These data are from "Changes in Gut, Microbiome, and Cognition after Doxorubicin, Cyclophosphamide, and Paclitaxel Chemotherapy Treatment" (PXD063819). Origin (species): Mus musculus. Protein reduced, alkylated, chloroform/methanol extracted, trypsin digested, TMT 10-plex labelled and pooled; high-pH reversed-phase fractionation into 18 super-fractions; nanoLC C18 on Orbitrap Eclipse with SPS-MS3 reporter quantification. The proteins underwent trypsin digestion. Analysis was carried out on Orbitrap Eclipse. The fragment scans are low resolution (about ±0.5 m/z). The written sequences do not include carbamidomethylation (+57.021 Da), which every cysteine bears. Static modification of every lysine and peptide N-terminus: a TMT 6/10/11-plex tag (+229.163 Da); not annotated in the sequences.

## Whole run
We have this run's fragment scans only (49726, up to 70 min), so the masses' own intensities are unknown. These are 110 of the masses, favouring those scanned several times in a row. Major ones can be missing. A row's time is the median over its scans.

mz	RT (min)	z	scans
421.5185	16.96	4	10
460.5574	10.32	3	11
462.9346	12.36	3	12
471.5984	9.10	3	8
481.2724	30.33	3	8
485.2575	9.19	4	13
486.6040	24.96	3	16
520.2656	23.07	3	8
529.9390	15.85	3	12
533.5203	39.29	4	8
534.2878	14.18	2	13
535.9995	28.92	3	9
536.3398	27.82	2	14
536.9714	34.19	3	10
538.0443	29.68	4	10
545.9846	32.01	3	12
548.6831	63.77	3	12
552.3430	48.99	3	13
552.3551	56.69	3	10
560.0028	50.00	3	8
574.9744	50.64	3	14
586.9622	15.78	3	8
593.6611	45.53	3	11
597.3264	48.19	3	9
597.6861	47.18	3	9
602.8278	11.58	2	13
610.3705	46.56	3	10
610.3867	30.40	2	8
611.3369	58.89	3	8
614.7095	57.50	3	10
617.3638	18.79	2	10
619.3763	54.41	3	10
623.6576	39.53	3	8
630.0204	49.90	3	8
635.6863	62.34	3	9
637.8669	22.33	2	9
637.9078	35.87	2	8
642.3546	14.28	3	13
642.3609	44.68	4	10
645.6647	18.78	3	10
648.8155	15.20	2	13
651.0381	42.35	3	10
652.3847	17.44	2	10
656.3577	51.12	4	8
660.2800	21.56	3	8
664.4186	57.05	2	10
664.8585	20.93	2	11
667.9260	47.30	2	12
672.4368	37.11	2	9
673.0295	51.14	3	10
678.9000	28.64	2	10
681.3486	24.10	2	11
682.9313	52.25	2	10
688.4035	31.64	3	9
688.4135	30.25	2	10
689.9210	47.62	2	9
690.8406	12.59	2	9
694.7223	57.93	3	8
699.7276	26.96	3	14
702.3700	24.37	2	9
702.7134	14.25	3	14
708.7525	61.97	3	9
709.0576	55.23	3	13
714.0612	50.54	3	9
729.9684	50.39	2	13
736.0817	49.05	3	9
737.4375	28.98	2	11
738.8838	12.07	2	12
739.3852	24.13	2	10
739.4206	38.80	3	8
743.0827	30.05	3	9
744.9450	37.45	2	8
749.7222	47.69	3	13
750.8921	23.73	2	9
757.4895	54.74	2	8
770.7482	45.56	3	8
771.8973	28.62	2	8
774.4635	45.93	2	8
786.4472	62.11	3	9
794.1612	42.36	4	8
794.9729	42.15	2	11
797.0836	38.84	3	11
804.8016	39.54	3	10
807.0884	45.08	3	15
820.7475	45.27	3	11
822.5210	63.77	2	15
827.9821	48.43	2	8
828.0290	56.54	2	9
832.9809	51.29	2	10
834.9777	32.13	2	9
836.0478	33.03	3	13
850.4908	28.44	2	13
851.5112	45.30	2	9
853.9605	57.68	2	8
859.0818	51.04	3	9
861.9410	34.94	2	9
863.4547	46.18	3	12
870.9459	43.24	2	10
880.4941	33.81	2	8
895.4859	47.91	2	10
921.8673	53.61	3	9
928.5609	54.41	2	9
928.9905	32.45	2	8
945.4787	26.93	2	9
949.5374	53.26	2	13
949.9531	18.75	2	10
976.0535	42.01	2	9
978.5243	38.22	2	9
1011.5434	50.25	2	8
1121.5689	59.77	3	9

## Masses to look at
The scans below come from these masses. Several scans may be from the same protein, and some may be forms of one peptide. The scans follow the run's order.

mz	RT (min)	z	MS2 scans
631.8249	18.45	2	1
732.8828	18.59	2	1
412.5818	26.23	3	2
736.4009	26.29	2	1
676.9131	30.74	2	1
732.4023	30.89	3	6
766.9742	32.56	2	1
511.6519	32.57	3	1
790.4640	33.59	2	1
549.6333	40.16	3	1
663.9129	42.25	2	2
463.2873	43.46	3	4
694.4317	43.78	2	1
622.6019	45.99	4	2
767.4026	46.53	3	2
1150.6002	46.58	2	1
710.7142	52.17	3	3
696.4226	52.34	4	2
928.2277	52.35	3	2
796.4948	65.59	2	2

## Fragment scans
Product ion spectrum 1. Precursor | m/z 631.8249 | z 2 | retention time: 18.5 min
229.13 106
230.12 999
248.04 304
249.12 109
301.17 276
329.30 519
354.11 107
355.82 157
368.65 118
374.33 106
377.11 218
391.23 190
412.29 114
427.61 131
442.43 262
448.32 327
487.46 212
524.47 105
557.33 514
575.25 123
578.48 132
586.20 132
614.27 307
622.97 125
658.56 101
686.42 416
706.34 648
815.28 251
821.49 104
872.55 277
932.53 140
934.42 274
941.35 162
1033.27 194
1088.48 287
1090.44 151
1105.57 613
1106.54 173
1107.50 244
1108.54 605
Sequences that fit:
1. VLDEEGSER, probability 0.99
Fragment matches: 301.17 -> a1 | 329.30 -> b1 | 391.23 -> y3 | 442.43 -> b2 | 448.32 -> y4 | 557.33 -> b3 | 622.97 -> precursor-H2O²⁺ | 686.42 -> b4 | 706.34 -> y6 | 821.49 -> y7 | 872.55 -> b6 | 934.42 -> y8 | 1088.48 -> b8

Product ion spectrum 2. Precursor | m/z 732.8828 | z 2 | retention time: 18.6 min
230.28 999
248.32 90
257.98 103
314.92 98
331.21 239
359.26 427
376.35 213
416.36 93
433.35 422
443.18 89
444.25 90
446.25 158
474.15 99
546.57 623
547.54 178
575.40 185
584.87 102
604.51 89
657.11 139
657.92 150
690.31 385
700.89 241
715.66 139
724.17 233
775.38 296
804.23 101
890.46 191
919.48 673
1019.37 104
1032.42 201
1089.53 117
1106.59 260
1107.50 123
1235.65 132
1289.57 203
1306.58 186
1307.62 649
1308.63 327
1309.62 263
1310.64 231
Sequences that fit:
1. ESEDNDLGK, probability 0.99
Fragment matches: 331.21 -> a1 | 359.26 -> b1 | 376.35 -> y1 | 416.36 -> y2-NH3 | 433.35 -> y2 | 446.25 -> b2 | 546.57 -> y3 | 547.54 -> y3 iso1 | 575.40 -> b3 | 690.31 -> b4 | 724.17 -> precursor-H2O²⁺ | 775.38 -> y5 | 890.46 -> y6 | 919.48 -> b6 | 1032.42 -> b7 | 1089.53 -> b8 | 1106.59 -> y8 | 1107.50 -> y8 iso1

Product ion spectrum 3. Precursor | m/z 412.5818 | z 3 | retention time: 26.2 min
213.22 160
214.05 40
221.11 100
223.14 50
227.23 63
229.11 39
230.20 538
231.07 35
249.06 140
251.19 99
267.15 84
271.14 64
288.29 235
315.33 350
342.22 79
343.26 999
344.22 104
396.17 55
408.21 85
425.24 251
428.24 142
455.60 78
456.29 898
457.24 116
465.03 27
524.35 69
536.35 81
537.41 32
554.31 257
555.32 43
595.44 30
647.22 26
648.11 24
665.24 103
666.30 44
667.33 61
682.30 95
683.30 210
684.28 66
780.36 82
Sequences that fit:
1. LLPEEHLR, probability 0.99
Fragment matches: 213.22 -> y3²⁺ | 271.14 -> y2-NH3 | 288.29 -> y2 | 315.33 -> a1 | 343.26 -> b1 | 408.21 -> y3-NH3 | 425.24 -> y3 | 428.24 -> a2 | 456.29 -> b2 | 457.24 -> b2 iso1 | 536.35 -> b3-NH3 or y4-H2O | 554.31 -> y4 | 555.32 -> y4 iso1 | 682.30 -> b4 | 683.30 -> y5 | 684.28 -> y5 iso1 | 780.36 -> y6

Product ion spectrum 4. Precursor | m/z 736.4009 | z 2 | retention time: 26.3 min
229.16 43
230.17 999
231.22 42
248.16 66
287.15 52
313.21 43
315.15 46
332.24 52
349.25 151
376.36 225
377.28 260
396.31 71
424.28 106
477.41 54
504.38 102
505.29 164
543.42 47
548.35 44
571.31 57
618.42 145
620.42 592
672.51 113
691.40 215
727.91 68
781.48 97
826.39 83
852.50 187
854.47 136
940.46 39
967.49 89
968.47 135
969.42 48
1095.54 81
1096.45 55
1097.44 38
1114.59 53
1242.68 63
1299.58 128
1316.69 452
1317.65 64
Sequences that fit:
1. FQDAYNQK, probability 0.99
Fragment matches: 349.25 -> a1 | 376.36 -> y1 | 377.28 -> b1 | 477.41 -> a2 | 504.38 -> y2 | 505.29 -> b2 | 548.35 -> y7²⁺ | 618.42 -> y3 | 620.42 -> b3 | 691.40 -> b4 | 781.48 -> y4 | 826.39 -> a5 | 852.50 -> y5 | 854.47 -> b5 | 940.46 -> a6 | 967.49 -> y6 | 968.47 -> b6 | 969.42 -> b6 iso1 | 1095.54 -> y7

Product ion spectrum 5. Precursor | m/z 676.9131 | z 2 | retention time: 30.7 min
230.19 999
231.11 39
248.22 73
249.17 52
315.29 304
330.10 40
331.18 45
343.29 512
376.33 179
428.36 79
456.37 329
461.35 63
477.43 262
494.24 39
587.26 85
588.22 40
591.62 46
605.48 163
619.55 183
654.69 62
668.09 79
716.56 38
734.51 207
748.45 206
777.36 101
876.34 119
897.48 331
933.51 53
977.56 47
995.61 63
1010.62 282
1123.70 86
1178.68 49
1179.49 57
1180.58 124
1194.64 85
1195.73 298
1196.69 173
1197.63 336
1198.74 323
Sequences that fit:
1. LLYEQTK, probability 0.99
Fragment matches: 315.29 -> a1 | 343.29 -> b1 | 376.33 -> y1 | 428.36 -> a2 | 456.37 -> b2 | 477.43 -> y2 | 605.48 -> y3 | 619.55 -> b3 | 668.09 -> precursor-H2O²⁺ | 716.56 -> y4-H2O | 734.51 -> y4 | 748.45 -> b4 | 897.48 -> y5 | 977.56 -> b6 | 1010.62 -> y6

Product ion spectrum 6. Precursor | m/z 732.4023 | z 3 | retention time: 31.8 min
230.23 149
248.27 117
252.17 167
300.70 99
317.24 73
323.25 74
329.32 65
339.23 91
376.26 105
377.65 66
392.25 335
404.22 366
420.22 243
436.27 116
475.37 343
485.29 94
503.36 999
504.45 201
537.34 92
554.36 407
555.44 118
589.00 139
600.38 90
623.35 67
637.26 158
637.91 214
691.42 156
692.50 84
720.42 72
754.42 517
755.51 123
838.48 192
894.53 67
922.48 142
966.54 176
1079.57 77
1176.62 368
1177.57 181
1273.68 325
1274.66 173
Sequences that fit:
1. SSVPPGPAPPLQFHPQGPR, probability 0.99
Fragment matches: 252.17 -> b3²⁺ | 300.70 -> b4²⁺ | 317.24 -> b1 | 329.32 -> y3 | 376.26 -> a2 | 377.65 -> b6²⁺ | 404.22 -> b2 | 475.37 -> a3 | 485.29 -> b3-H2O | 503.36 -> b3 | 504.45 -> b3 iso1 | 537.34 -> y5-NH3 | 554.36 -> y5 | 555.44 -> y5 iso1 | 589.00 -> y10²⁺ | 600.38 -> b4 | 637.26 -> y11²⁺ | 691.42 -> y6 | 692.50 -> y6 iso1 | 754.42 -> b6 | 755.51 -> b6 iso1 | 838.48 -> y7 | 894.53 -> a8 | 922.48 -> b8 | 966.54 -> y8 | 1079.57 -> y9 | 1176.62 -> y10 | 1177.57 -> y10 iso1 | 1273.68 -> y11 | 1274.66 -> y11 iso1

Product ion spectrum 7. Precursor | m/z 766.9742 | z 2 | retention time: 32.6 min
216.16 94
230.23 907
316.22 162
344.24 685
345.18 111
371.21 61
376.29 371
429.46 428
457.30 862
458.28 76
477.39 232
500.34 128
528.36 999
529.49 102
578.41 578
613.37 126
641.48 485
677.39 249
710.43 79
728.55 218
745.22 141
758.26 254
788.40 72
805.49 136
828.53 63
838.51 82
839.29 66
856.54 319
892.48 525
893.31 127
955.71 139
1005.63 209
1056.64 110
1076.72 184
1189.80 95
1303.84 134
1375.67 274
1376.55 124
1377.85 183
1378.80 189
Sequences that fit:
1. NLAISQVTTK, probability 0.99
Fragment matches: 316.22 -> a1 | 344.24 -> b1 | 376.29 -> y1 | 429.46 -> a2 | 457.30 -> b2 | 458.28 -> b2 iso1 | 477.39 -> y2 | 500.34 -> a3 | 528.36 -> b3 | 529.49 -> b3 iso1 | 578.41 -> y3 | 613.37 -> a4 | 641.48 -> b4 | 677.39 -> y4 | 710.43 -> b5-H2O | 728.55 -> b5 | 758.26 -> precursor-H2O²⁺ | 788.40 -> y5-NH3 | 805.49 -> y5 | 828.53 -> a6 | 838.51 -> b6-H2O | 856.54 -> b6 | 892.48 -> y6 | 893.31 -> y6 iso1 | 955.71 -> b7 | 1005.63 -> y7 | 1056.64 -> b8 | 1076.72 -> y8 | 1189.80 -> y9

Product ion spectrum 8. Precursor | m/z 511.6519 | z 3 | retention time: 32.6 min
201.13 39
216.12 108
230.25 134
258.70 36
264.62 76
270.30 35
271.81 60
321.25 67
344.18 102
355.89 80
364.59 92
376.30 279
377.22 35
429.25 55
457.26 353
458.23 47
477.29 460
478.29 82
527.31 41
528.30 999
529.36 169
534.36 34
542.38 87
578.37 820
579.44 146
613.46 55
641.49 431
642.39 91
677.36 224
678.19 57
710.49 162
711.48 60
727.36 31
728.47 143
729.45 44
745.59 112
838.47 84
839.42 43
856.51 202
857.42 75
Same neutral mass as scan 7, at another charge and at about the same time. Shared peaks include scan 7's b3, b4, b5, b6, y1, y2, y3 and y4.
Sequences that fit:
1. NLAISQVTTK, probability 0.99
Fragment matches: 344.18 -> b1 | 355.89 -> b5-H2O²⁺ | 364.59 -> b5²⁺ | 376.30 -> y1 | 377.22 -> y1 iso1 | 457.26 -> b2 | 458.23 -> b2 iso1 | 477.29 -> y2 | 528.30 -> b3 | 529.36 -> b3 iso1 | 578.37 -> y3 | 641.49 -> b4 | 642.39 -> b4 iso1 | 677.36 -> y4 | 678.19 -> y4 iso1 | 710.49 -> b5-H2O | 711.48 -> b5-H2O iso1 | 728.47 -> b5 | 729.45 -> b5 iso1 | 838.47 -> b6-H2O | 856.51 -> b6 | 857.42 -> b6 iso1

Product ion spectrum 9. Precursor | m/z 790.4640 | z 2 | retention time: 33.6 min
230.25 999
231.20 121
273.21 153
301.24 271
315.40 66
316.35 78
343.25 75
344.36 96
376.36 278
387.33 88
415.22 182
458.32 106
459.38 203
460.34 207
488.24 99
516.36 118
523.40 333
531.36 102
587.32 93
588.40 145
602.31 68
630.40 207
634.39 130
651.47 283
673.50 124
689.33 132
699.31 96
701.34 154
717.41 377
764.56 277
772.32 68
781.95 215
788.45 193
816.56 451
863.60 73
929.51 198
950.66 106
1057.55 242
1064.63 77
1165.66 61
Sequences that fit:
1. ANTNSVIQFK, probability 0.99
Fragment matches: 273.21 -> a1 | 301.24 -> b1 | 376.36 -> y1 | 387.33 -> a2 | 415.22 -> b2 | 488.24 -> a3 | 516.36 -> b3 | 523.40 -> y2 | 602.31 -> a4 | 630.40 -> b4 | 634.39 -> y3-NH3 | 651.47 -> y3 | 717.41 -> b5 | 764.56 -> y4 | 788.45 -> a6 | 816.56 -> b6 | 863.60 -> y5 | 929.51 -> b7 | 950.66 -> y6 | 1057.55 -> b8 | 1064.63 -> y7 | 1165.66 -> y8

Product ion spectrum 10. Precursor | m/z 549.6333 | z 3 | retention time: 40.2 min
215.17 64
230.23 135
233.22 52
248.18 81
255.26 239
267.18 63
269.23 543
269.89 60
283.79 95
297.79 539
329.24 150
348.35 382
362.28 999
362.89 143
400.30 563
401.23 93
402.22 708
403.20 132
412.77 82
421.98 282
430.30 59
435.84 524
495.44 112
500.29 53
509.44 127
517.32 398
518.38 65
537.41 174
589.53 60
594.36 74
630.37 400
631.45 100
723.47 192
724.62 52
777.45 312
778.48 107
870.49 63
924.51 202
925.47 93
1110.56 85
Sequences that fit:
1. VAHGEFFIDGLGR, probability 0.99
Fragment matches: 215.17 -> y2-NH3 | 269.23 -> b3²⁺ | 297.79 -> b4²⁺ | 329.24 -> b1 | 362.28 -> b5²⁺ | 400.30 -> b2 | 401.23 -> b2 iso1 | 402.22 -> y4 | 403.20 -> y4 iso1 | 435.84 -> b6²⁺ | 509.44 -> b7²⁺ or a3 | 517.32 -> y5 | 537.41 -> b3 | 594.36 -> b4 | 630.37 -> y6 | 631.45 -> y6 iso1 | 723.47 -> b5 | 724.62 -> b5 iso1 | 777.45 -> y7 | 778.48 -> y7 iso1 | 870.49 -> b6 | 924.51 -> y8 | 925.47 -> y8 iso1 | 1110.56 -> y10

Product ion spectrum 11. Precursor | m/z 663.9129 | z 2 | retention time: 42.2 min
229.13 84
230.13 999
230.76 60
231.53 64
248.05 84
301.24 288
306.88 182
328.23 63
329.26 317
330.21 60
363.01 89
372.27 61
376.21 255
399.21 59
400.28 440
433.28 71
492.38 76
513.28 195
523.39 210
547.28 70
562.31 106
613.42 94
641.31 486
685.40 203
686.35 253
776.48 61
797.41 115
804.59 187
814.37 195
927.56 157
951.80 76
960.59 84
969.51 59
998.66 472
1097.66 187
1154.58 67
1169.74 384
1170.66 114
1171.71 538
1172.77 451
Sequences that fit:
1. VALQYFK, probability 0.99
Fragment matches: 301.24 -> a1 | 329.26 -> b1 | 372.27 -> a2 | 376.21 -> y1 | 400.28 -> b2 | 513.28 -> b3 | 523.39 -> y2 | 613.42 -> a4 | 641.31 -> b4 | 686.35 -> y3 | 776.48 -> a5 | 797.41 -> y4-NH3 | 804.59 -> b5 | 814.37 -> y4 | 927.56 -> y5 | 951.80 -> b6 | 998.66 -> y6

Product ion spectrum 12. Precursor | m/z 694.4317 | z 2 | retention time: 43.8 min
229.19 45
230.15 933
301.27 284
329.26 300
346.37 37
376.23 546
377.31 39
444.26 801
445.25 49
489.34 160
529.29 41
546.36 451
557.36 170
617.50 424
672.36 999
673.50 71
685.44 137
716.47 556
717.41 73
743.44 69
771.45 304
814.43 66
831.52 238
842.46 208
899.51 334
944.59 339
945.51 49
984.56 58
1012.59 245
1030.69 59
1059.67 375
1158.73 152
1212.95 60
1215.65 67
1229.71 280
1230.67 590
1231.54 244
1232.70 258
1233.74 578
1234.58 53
Sequences that fit:
1. VDLDVAGLK, probability 0.99
Fragment matches: 301.27 -> a1 | 329.26 -> b1 | 376.23 -> y1 | 377.31 -> y1 iso1 | 444.26 -> b2 | 445.25 -> b2 iso1 | 489.34 -> y2 | 546.36 -> y3 | 557.36 -> b3 | 617.50 -> y4 | 672.36 -> b4 | 673.50 -> b4 iso1 | 685.44 -> precursor-H2O²⁺ | 716.47 -> y5 | 717.41 -> y5 iso1 | 743.44 -> a5 | 771.45 -> b5 | 831.52 -> y6 | 842.46 -> b6 | 899.51 -> b7 | 944.59 -> y7 | 945.51 -> y7 iso1 | 984.56 -> a8 | 1012.59 -> b8 | 1059.67 -> y8

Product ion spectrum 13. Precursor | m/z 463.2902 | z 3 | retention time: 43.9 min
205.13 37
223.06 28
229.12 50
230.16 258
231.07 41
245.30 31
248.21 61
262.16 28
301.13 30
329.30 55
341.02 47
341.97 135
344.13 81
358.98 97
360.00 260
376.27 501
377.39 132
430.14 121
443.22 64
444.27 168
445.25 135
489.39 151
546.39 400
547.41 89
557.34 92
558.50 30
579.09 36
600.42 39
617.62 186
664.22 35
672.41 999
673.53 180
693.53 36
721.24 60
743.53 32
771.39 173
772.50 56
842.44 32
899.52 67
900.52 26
Same neutral mass as scan 12, in a different charge state and at about the same time. Recurring here: that scan's b3, b4, b5, b6, b7, y1, y2 and y3.
Sequences that fit:
1. VDLDVAGLK, probability 0.99
Fragment matches: 245.30 -> y2²⁺ | 329.30 -> b1 | 358.98 -> y5²⁺ | 376.27 -> y1 | 377.39 -> y1 iso1 | 444.27 -> b2 | 489.39 -> y2 | 546.39 -> y3 | 547.41 -> y3 iso1 | 557.34 -> b3 | 558.50 -> b3 iso1 | 600.42 -> y4-NH3 | 672.41 -> b4 | 673.53 -> b4 iso1 | 771.39 -> b5 | 772.50 -> b5 iso1 | 842.44 -> b6 | 899.52 -> b7 | 900.52 -> b7 iso1

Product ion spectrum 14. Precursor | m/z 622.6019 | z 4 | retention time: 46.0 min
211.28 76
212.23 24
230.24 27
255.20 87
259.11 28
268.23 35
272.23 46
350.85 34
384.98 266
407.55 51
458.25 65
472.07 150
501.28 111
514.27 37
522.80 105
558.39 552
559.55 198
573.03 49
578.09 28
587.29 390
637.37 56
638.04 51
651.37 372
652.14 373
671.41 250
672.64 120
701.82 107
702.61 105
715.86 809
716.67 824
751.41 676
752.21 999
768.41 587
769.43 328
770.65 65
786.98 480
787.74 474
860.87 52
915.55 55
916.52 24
Sequences that fit:
1. KLLETEEEAAFPLGGATPR, probability 0.99
Fragment matches: 255.20 -> y2-NH3 | 272.23 -> y2 | 350.85 -> b2²⁺ | 384.98 -> y8²⁺ | 407.55 -> b3²⁺ | 458.25 -> y9²⁺ | 472.07 -> b4²⁺ | 501.28 -> y5 | 522.80 -> b5²⁺ | 558.39 -> y6 | 559.55 -> y6 iso1 | 587.29 -> b1 or b6²⁺ | 651.37 -> b7²⁺ | 671.41 -> y7 | 715.86 -> b8²⁺ | 751.41 -> b9²⁺ | 768.41 -> y8 | 769.43 -> y8 iso1 | 786.98 -> b10²⁺ | 915.55 -> y9 | 916.52 -> y9 iso1

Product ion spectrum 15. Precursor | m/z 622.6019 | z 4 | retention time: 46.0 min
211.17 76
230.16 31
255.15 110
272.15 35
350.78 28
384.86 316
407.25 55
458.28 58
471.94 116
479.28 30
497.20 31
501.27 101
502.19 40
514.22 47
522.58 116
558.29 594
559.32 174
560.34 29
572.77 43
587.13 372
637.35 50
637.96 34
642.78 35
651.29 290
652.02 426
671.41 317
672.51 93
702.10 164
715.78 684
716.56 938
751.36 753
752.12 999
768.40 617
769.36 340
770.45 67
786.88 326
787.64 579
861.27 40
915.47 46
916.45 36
Same precursor as scan 14 and at about the same time. Recurring here: scan 14's y2, y5, y6, y7, y8, y8²⁺, y9 and y9²⁺.
Sequences that fit:
1. KLLETEEEAAFPLGGATPR, probability 0.99
Fragment matches: 255.15 -> y2-NH3 | 272.15 -> y2 | 350.78 -> b2²⁺ | 384.86 -> y8²⁺ | 407.25 -> b3²⁺ | 458.28 -> y9²⁺ | 471.94 -> b4²⁺ | 501.27 -> y5 | 502.19 -> y5 iso1 | 522.58 -> b5²⁺ | 558.29 -> y6 | 559.32 -> y6 iso1 | 587.13 -> b6²⁺ | 651.29 -> b7²⁺ | 671.41 -> y7 | 715.78 -> b8²⁺ | 751.36 -> b9²⁺ or y8-NH3 | 768.40 -> y8 | 769.36 -> y8 iso1 | 786.88 -> b10²⁺ | 915.47 -> y9

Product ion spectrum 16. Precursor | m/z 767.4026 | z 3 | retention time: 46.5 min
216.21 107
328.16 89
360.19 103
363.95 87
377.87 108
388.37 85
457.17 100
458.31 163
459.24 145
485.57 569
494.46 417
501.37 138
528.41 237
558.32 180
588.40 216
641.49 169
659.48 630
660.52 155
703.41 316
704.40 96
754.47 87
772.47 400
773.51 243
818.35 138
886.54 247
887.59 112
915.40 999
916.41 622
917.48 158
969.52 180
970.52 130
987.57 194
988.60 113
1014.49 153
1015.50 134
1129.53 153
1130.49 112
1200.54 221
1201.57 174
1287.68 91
Sequences that fit:
1. ASLGTLNTLADVPDDEVQGR, probability 0.99
Fragment matches: 360.19 -> y3 | 388.37 -> b2 | 458.31 -> y8²⁺ | 459.24 -> y4 | 494.46 -> b8²⁺ | 501.37 -> b3 | 558.32 -> b4 | 588.40 -> y5 | 659.48 -> b5 | 660.52 -> b5 iso1 | 703.41 -> y6 | 704.40 -> y6 iso1 | 754.47 -> b6-H2O | 772.47 -> b6 | 773.51 -> b6 iso1 | 818.35 -> y7 | 886.54 -> b7 | 887.59 -> b7 iso1 | 915.40 -> y8 | 916.41 -> y8 iso1 | 969.52 -> b8-H2O | 987.57 -> b8 | 988.60 -> b8 iso1 | 1014.49 -> y9 | 1129.53 -> y10 | 1130.49 -> y10 iso1 | 1200.54 -> y11 | 1201.57 -> y11 iso1

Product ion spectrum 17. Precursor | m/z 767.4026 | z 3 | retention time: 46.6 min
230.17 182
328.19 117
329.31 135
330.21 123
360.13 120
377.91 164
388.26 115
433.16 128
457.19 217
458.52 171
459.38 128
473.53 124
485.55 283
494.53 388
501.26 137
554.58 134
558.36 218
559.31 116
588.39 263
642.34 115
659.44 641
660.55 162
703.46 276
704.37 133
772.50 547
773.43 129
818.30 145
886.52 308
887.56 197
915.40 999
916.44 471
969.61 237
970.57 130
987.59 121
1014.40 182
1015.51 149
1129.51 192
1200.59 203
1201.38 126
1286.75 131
The same precursor as scan 16 and at about the same time. Shared peaks include that scan's y3, y5, y6, y7, y8, y9, y10 and y11.
Sequences that fit:
1. ASLGTLNTLADVPDDEVQGR, probability 0.99
Fragment matches: 230.17 -> y4²⁺ | 360.13 -> y3 | 388.26 -> b2 | 494.53 -> b8²⁺ | 501.26 -> b3 | 558.36 -> b4 | 588.39 -> y5 | 659.44 -> b5 | 660.55 -> b5 iso1 | 703.46 -> y6 | 704.37 -> y6 iso1 | 772.50 -> b6 | 773.43 -> b6 iso1 | 818.30 -> y7 | 886.52 -> b7 | 887.56 -> b7 iso1 | 915.40 -> y8 | 916.44 -> y8 iso1 | 969.61 -> b8-H2O | 987.59 -> b8 | 1014.40 -> y9 | 1015.51 -> y9 iso1 | 1129.51 -> y10 | 1200.59 -> y11 | 1286.75 -> b11

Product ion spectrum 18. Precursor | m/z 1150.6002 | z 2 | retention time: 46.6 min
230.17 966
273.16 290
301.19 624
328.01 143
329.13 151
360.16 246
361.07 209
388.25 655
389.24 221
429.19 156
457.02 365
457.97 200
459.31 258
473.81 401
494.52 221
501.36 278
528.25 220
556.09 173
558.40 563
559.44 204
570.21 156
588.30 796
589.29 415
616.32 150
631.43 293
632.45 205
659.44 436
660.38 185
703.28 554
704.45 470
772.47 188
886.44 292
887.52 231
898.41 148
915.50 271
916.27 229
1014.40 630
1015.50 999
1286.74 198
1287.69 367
Same neutral mass as scan 16, at another charge and at about the same time. Shared peaks include that scan's b6, b7, y3, y4, y5, y6, y8 and y9.
Sequences that fit:
1. ASLGTLNTLADVPDDEVQGR, probability 0.99
Fragment matches: 273.16 -> a1 | 301.19 -> b1 | 360.16 -> y3 | 388.25 -> b2 | 389.24 -> b2 iso1 | 459.31 -> y4 | 501.36 -> b3 | 558.40 -> b4 | 559.44 -> b4 iso1 | 570.21 -> y5-H2O | 588.30 -> y5 | 631.43 -> a5 | 659.44 -> b5 | 660.38 -> b5 iso1 | 703.28 -> y6 | 772.47 -> b6 | 886.44 -> b7 | 898.41 -> y8-NH3 | 915.50 -> y8 | 1014.40 -> y9 | 1286.74 -> b11

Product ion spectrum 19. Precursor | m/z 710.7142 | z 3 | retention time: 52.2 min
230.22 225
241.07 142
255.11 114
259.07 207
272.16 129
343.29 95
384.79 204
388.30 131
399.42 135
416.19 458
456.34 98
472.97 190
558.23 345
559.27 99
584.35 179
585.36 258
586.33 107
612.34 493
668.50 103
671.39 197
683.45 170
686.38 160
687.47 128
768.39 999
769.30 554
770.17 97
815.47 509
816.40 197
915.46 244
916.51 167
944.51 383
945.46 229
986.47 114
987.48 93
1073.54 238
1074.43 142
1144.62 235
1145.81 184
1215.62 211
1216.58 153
Relative to scan 14, the neutral mass is about 357.26 Da lighter. Recurring here: that scan's y2, y6, y7, y8, y8²⁺ and y9. Shifted by that mass, divided by the ion's charge: scan 14's b7²⁺ to 472.97 (b6²⁺ here).
Sequences that fit:
1. LLETEEEAAFPLGGATPR, probability 0.99
Fragment matches: 255.11 -> y2-NH3 | 272.16 -> y2 | 343.29 -> b1 | 384.79 -> y8²⁺ | 456.34 -> b2 | 472.97 -> b6²⁺ | 558.23 -> y6 | 559.27 -> y6 iso1 | 585.36 -> b3 | 586.33 -> b3 iso1 | 668.50 -> b4-H2O | 671.39 -> y7 | 686.38 -> b4 | 768.39 -> y8 | 769.30 -> y8 iso1 | 815.47 -> b5 or b13²⁺ | 915.46 -> y9 | 944.51 -> b6 | 945.46 -> b6 iso1 | 986.47 -> y10 | 1073.54 -> b7 | 1074.43 -> b7 iso1 | 1144.62 -> b8 | 1145.81 -> b8 iso1 | 1215.62 -> b9 | 1216.58 -> b9 iso1

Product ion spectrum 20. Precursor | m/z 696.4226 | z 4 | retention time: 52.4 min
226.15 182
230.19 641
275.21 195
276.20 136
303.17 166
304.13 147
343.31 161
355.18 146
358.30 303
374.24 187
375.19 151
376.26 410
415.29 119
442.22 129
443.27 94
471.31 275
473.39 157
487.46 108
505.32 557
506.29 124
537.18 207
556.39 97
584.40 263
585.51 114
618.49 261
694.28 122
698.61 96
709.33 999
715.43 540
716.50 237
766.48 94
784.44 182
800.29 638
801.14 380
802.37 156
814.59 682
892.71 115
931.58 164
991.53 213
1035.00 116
Sequences that fit:
1. IQILSFAGKPLPQESPIEK, probability 0.99
Fragment matches: 343.31 -> b1 | 358.30 -> y1-H2O or y4²⁺ | 376.26 -> y1 | 471.31 -> b2 | 505.32 -> y2 | 506.29 -> y2 iso1 | 556.39 -> a3 | 584.40 -> b3 | 585.51 -> b3 iso1 | 618.49 -> y3 | 709.33 -> b9²⁺ | 715.43 -> y4 | 716.50 -> y4 iso1 | 766.48 -> b5-H2O | 784.44 -> b5 or y5-H2O | 931.58 -> b6 or y6

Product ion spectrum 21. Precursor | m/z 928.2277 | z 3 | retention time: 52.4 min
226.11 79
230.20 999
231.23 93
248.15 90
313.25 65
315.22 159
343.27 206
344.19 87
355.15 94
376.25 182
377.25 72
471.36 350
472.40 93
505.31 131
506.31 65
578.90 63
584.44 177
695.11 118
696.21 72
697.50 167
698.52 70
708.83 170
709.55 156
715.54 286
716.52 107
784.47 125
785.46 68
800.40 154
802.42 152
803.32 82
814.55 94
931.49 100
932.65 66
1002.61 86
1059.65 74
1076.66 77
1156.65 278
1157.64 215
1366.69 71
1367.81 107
Same neutral mass as scan 20, in a different charge state and at about the same time. Recurring here: scan 20's b1, b2, b3, b9²⁺, y1, y2 and y4.
Sequences that fit:
1. IQILSFAGKPLPQESPIEK, probability 0.99
Fragment matches: 315.22 -> a1 | 343.27 -> b1 | 376.25 -> y1 | 471.36 -> b2 | 472.40 -> b2 iso1 | 505.31 -> y2 | 578.90 -> y8²⁺ | 584.44 -> b3 | 697.50 -> b4 | 708.83 -> b9²⁺ | 715.54 -> y4 | 716.52 -> y4 iso1 | 784.47 -> b5 | 802.42 -> y5 | 803.32 -> y5 iso1 | 931.49 -> y6 | 932.65 -> y6 iso1 | 1002.61 -> b7 | 1156.65 -> y8 | 1157.64 -> y8 iso1 | 1366.69 -> y10

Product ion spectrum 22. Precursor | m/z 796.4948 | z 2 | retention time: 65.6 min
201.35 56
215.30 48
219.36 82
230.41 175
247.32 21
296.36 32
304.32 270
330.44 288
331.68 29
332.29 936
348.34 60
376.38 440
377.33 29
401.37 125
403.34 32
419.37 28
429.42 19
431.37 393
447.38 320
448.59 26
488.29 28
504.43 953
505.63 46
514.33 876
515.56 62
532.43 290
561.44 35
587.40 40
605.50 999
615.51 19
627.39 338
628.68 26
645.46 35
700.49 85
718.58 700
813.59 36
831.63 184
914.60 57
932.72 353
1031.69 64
Sequences that fit:
1. IFTLPSVTAGK, probability 0.50
2. KESEQRK, probability 0.10
3. another sequence or form, probability 0.40
Fragment matches under the best match: 376.38 -> y1 | 377.33 -> y1 iso1 | 504.43 -> y3 | 505.63 -> y3 iso1 | 587.40 -> y4-H2O | 605.50 -> y4

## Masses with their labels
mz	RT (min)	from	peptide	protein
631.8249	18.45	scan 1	VLDEEGSER	Htatsf1
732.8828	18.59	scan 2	ESEDNDLGK	Htatsf1
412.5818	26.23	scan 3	LLPEEHLR	B4galnt2
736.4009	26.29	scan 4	FQDAYNQK	B4galnt2
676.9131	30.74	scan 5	LLYEQTK	B4galnt2
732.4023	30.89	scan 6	SSVPPGPAPPLQFHPQGPR	Aoc3
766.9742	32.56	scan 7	NLAISQVTTK	B4galnt2
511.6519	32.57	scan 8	NLAISQVTTK	B4galnt2
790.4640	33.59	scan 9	ANTNSVIQFK	B4galnt2
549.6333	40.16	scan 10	VAHGEFFIDGLGR	B4galnt2
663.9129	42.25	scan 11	VALQYFK	B4galnt2
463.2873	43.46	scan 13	VDLDVAGLK	Aoc3
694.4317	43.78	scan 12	VDLDVAGLK	Aoc3
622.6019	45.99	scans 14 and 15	KLLETEEEAAFPLGGATPR	Aoc3
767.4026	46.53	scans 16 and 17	ASLGTLNTLADVPDDEVQGR	B4galnt2
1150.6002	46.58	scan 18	ASLGTLNTLADVPDDEVQGR	B4galnt2
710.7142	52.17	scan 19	LLETEEEAAFPLGGATPR	Aoc3
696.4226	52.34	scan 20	IQILSFAGKPLPQESPIEK	Aoc3
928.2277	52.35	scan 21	IQILSFAGKPLPQESPIEK	Aoc3
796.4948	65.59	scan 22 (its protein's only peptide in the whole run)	IFTLPSVTAGK (uncertain)	Adgrg3, if the peptide is right (rests on one peptide)

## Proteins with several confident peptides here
- Scans 1 and 2: 2 peptides of 17S U2 SnRNP complex component HTATSF1 (Htatsf1, Q8BGC0). These scans cover residues 518-526 and 607-615 of its 757 residues.
- Scans 3, 4, 5, 7, 8, 9, 10, 11, 16, 17 and 18: 8 peptides of Beta-1,4 N-acetylgalactosaminyltransferase 2 (B4galnt2, Q09199). These scans cover residues 60-67, 96-103, 175-194, 329-338, 383-389, 439-451 and 487-503 of its 510 residues.
- Scans 6, 12, 13, 14, 15, 19, 20 and 21: 5 peptides of Amine oxidase [copper-containing] 3 (Aoc3, O70423). These scans cover residues 304-322, 528-536, 567-585 and 605-623 of its 765 residues.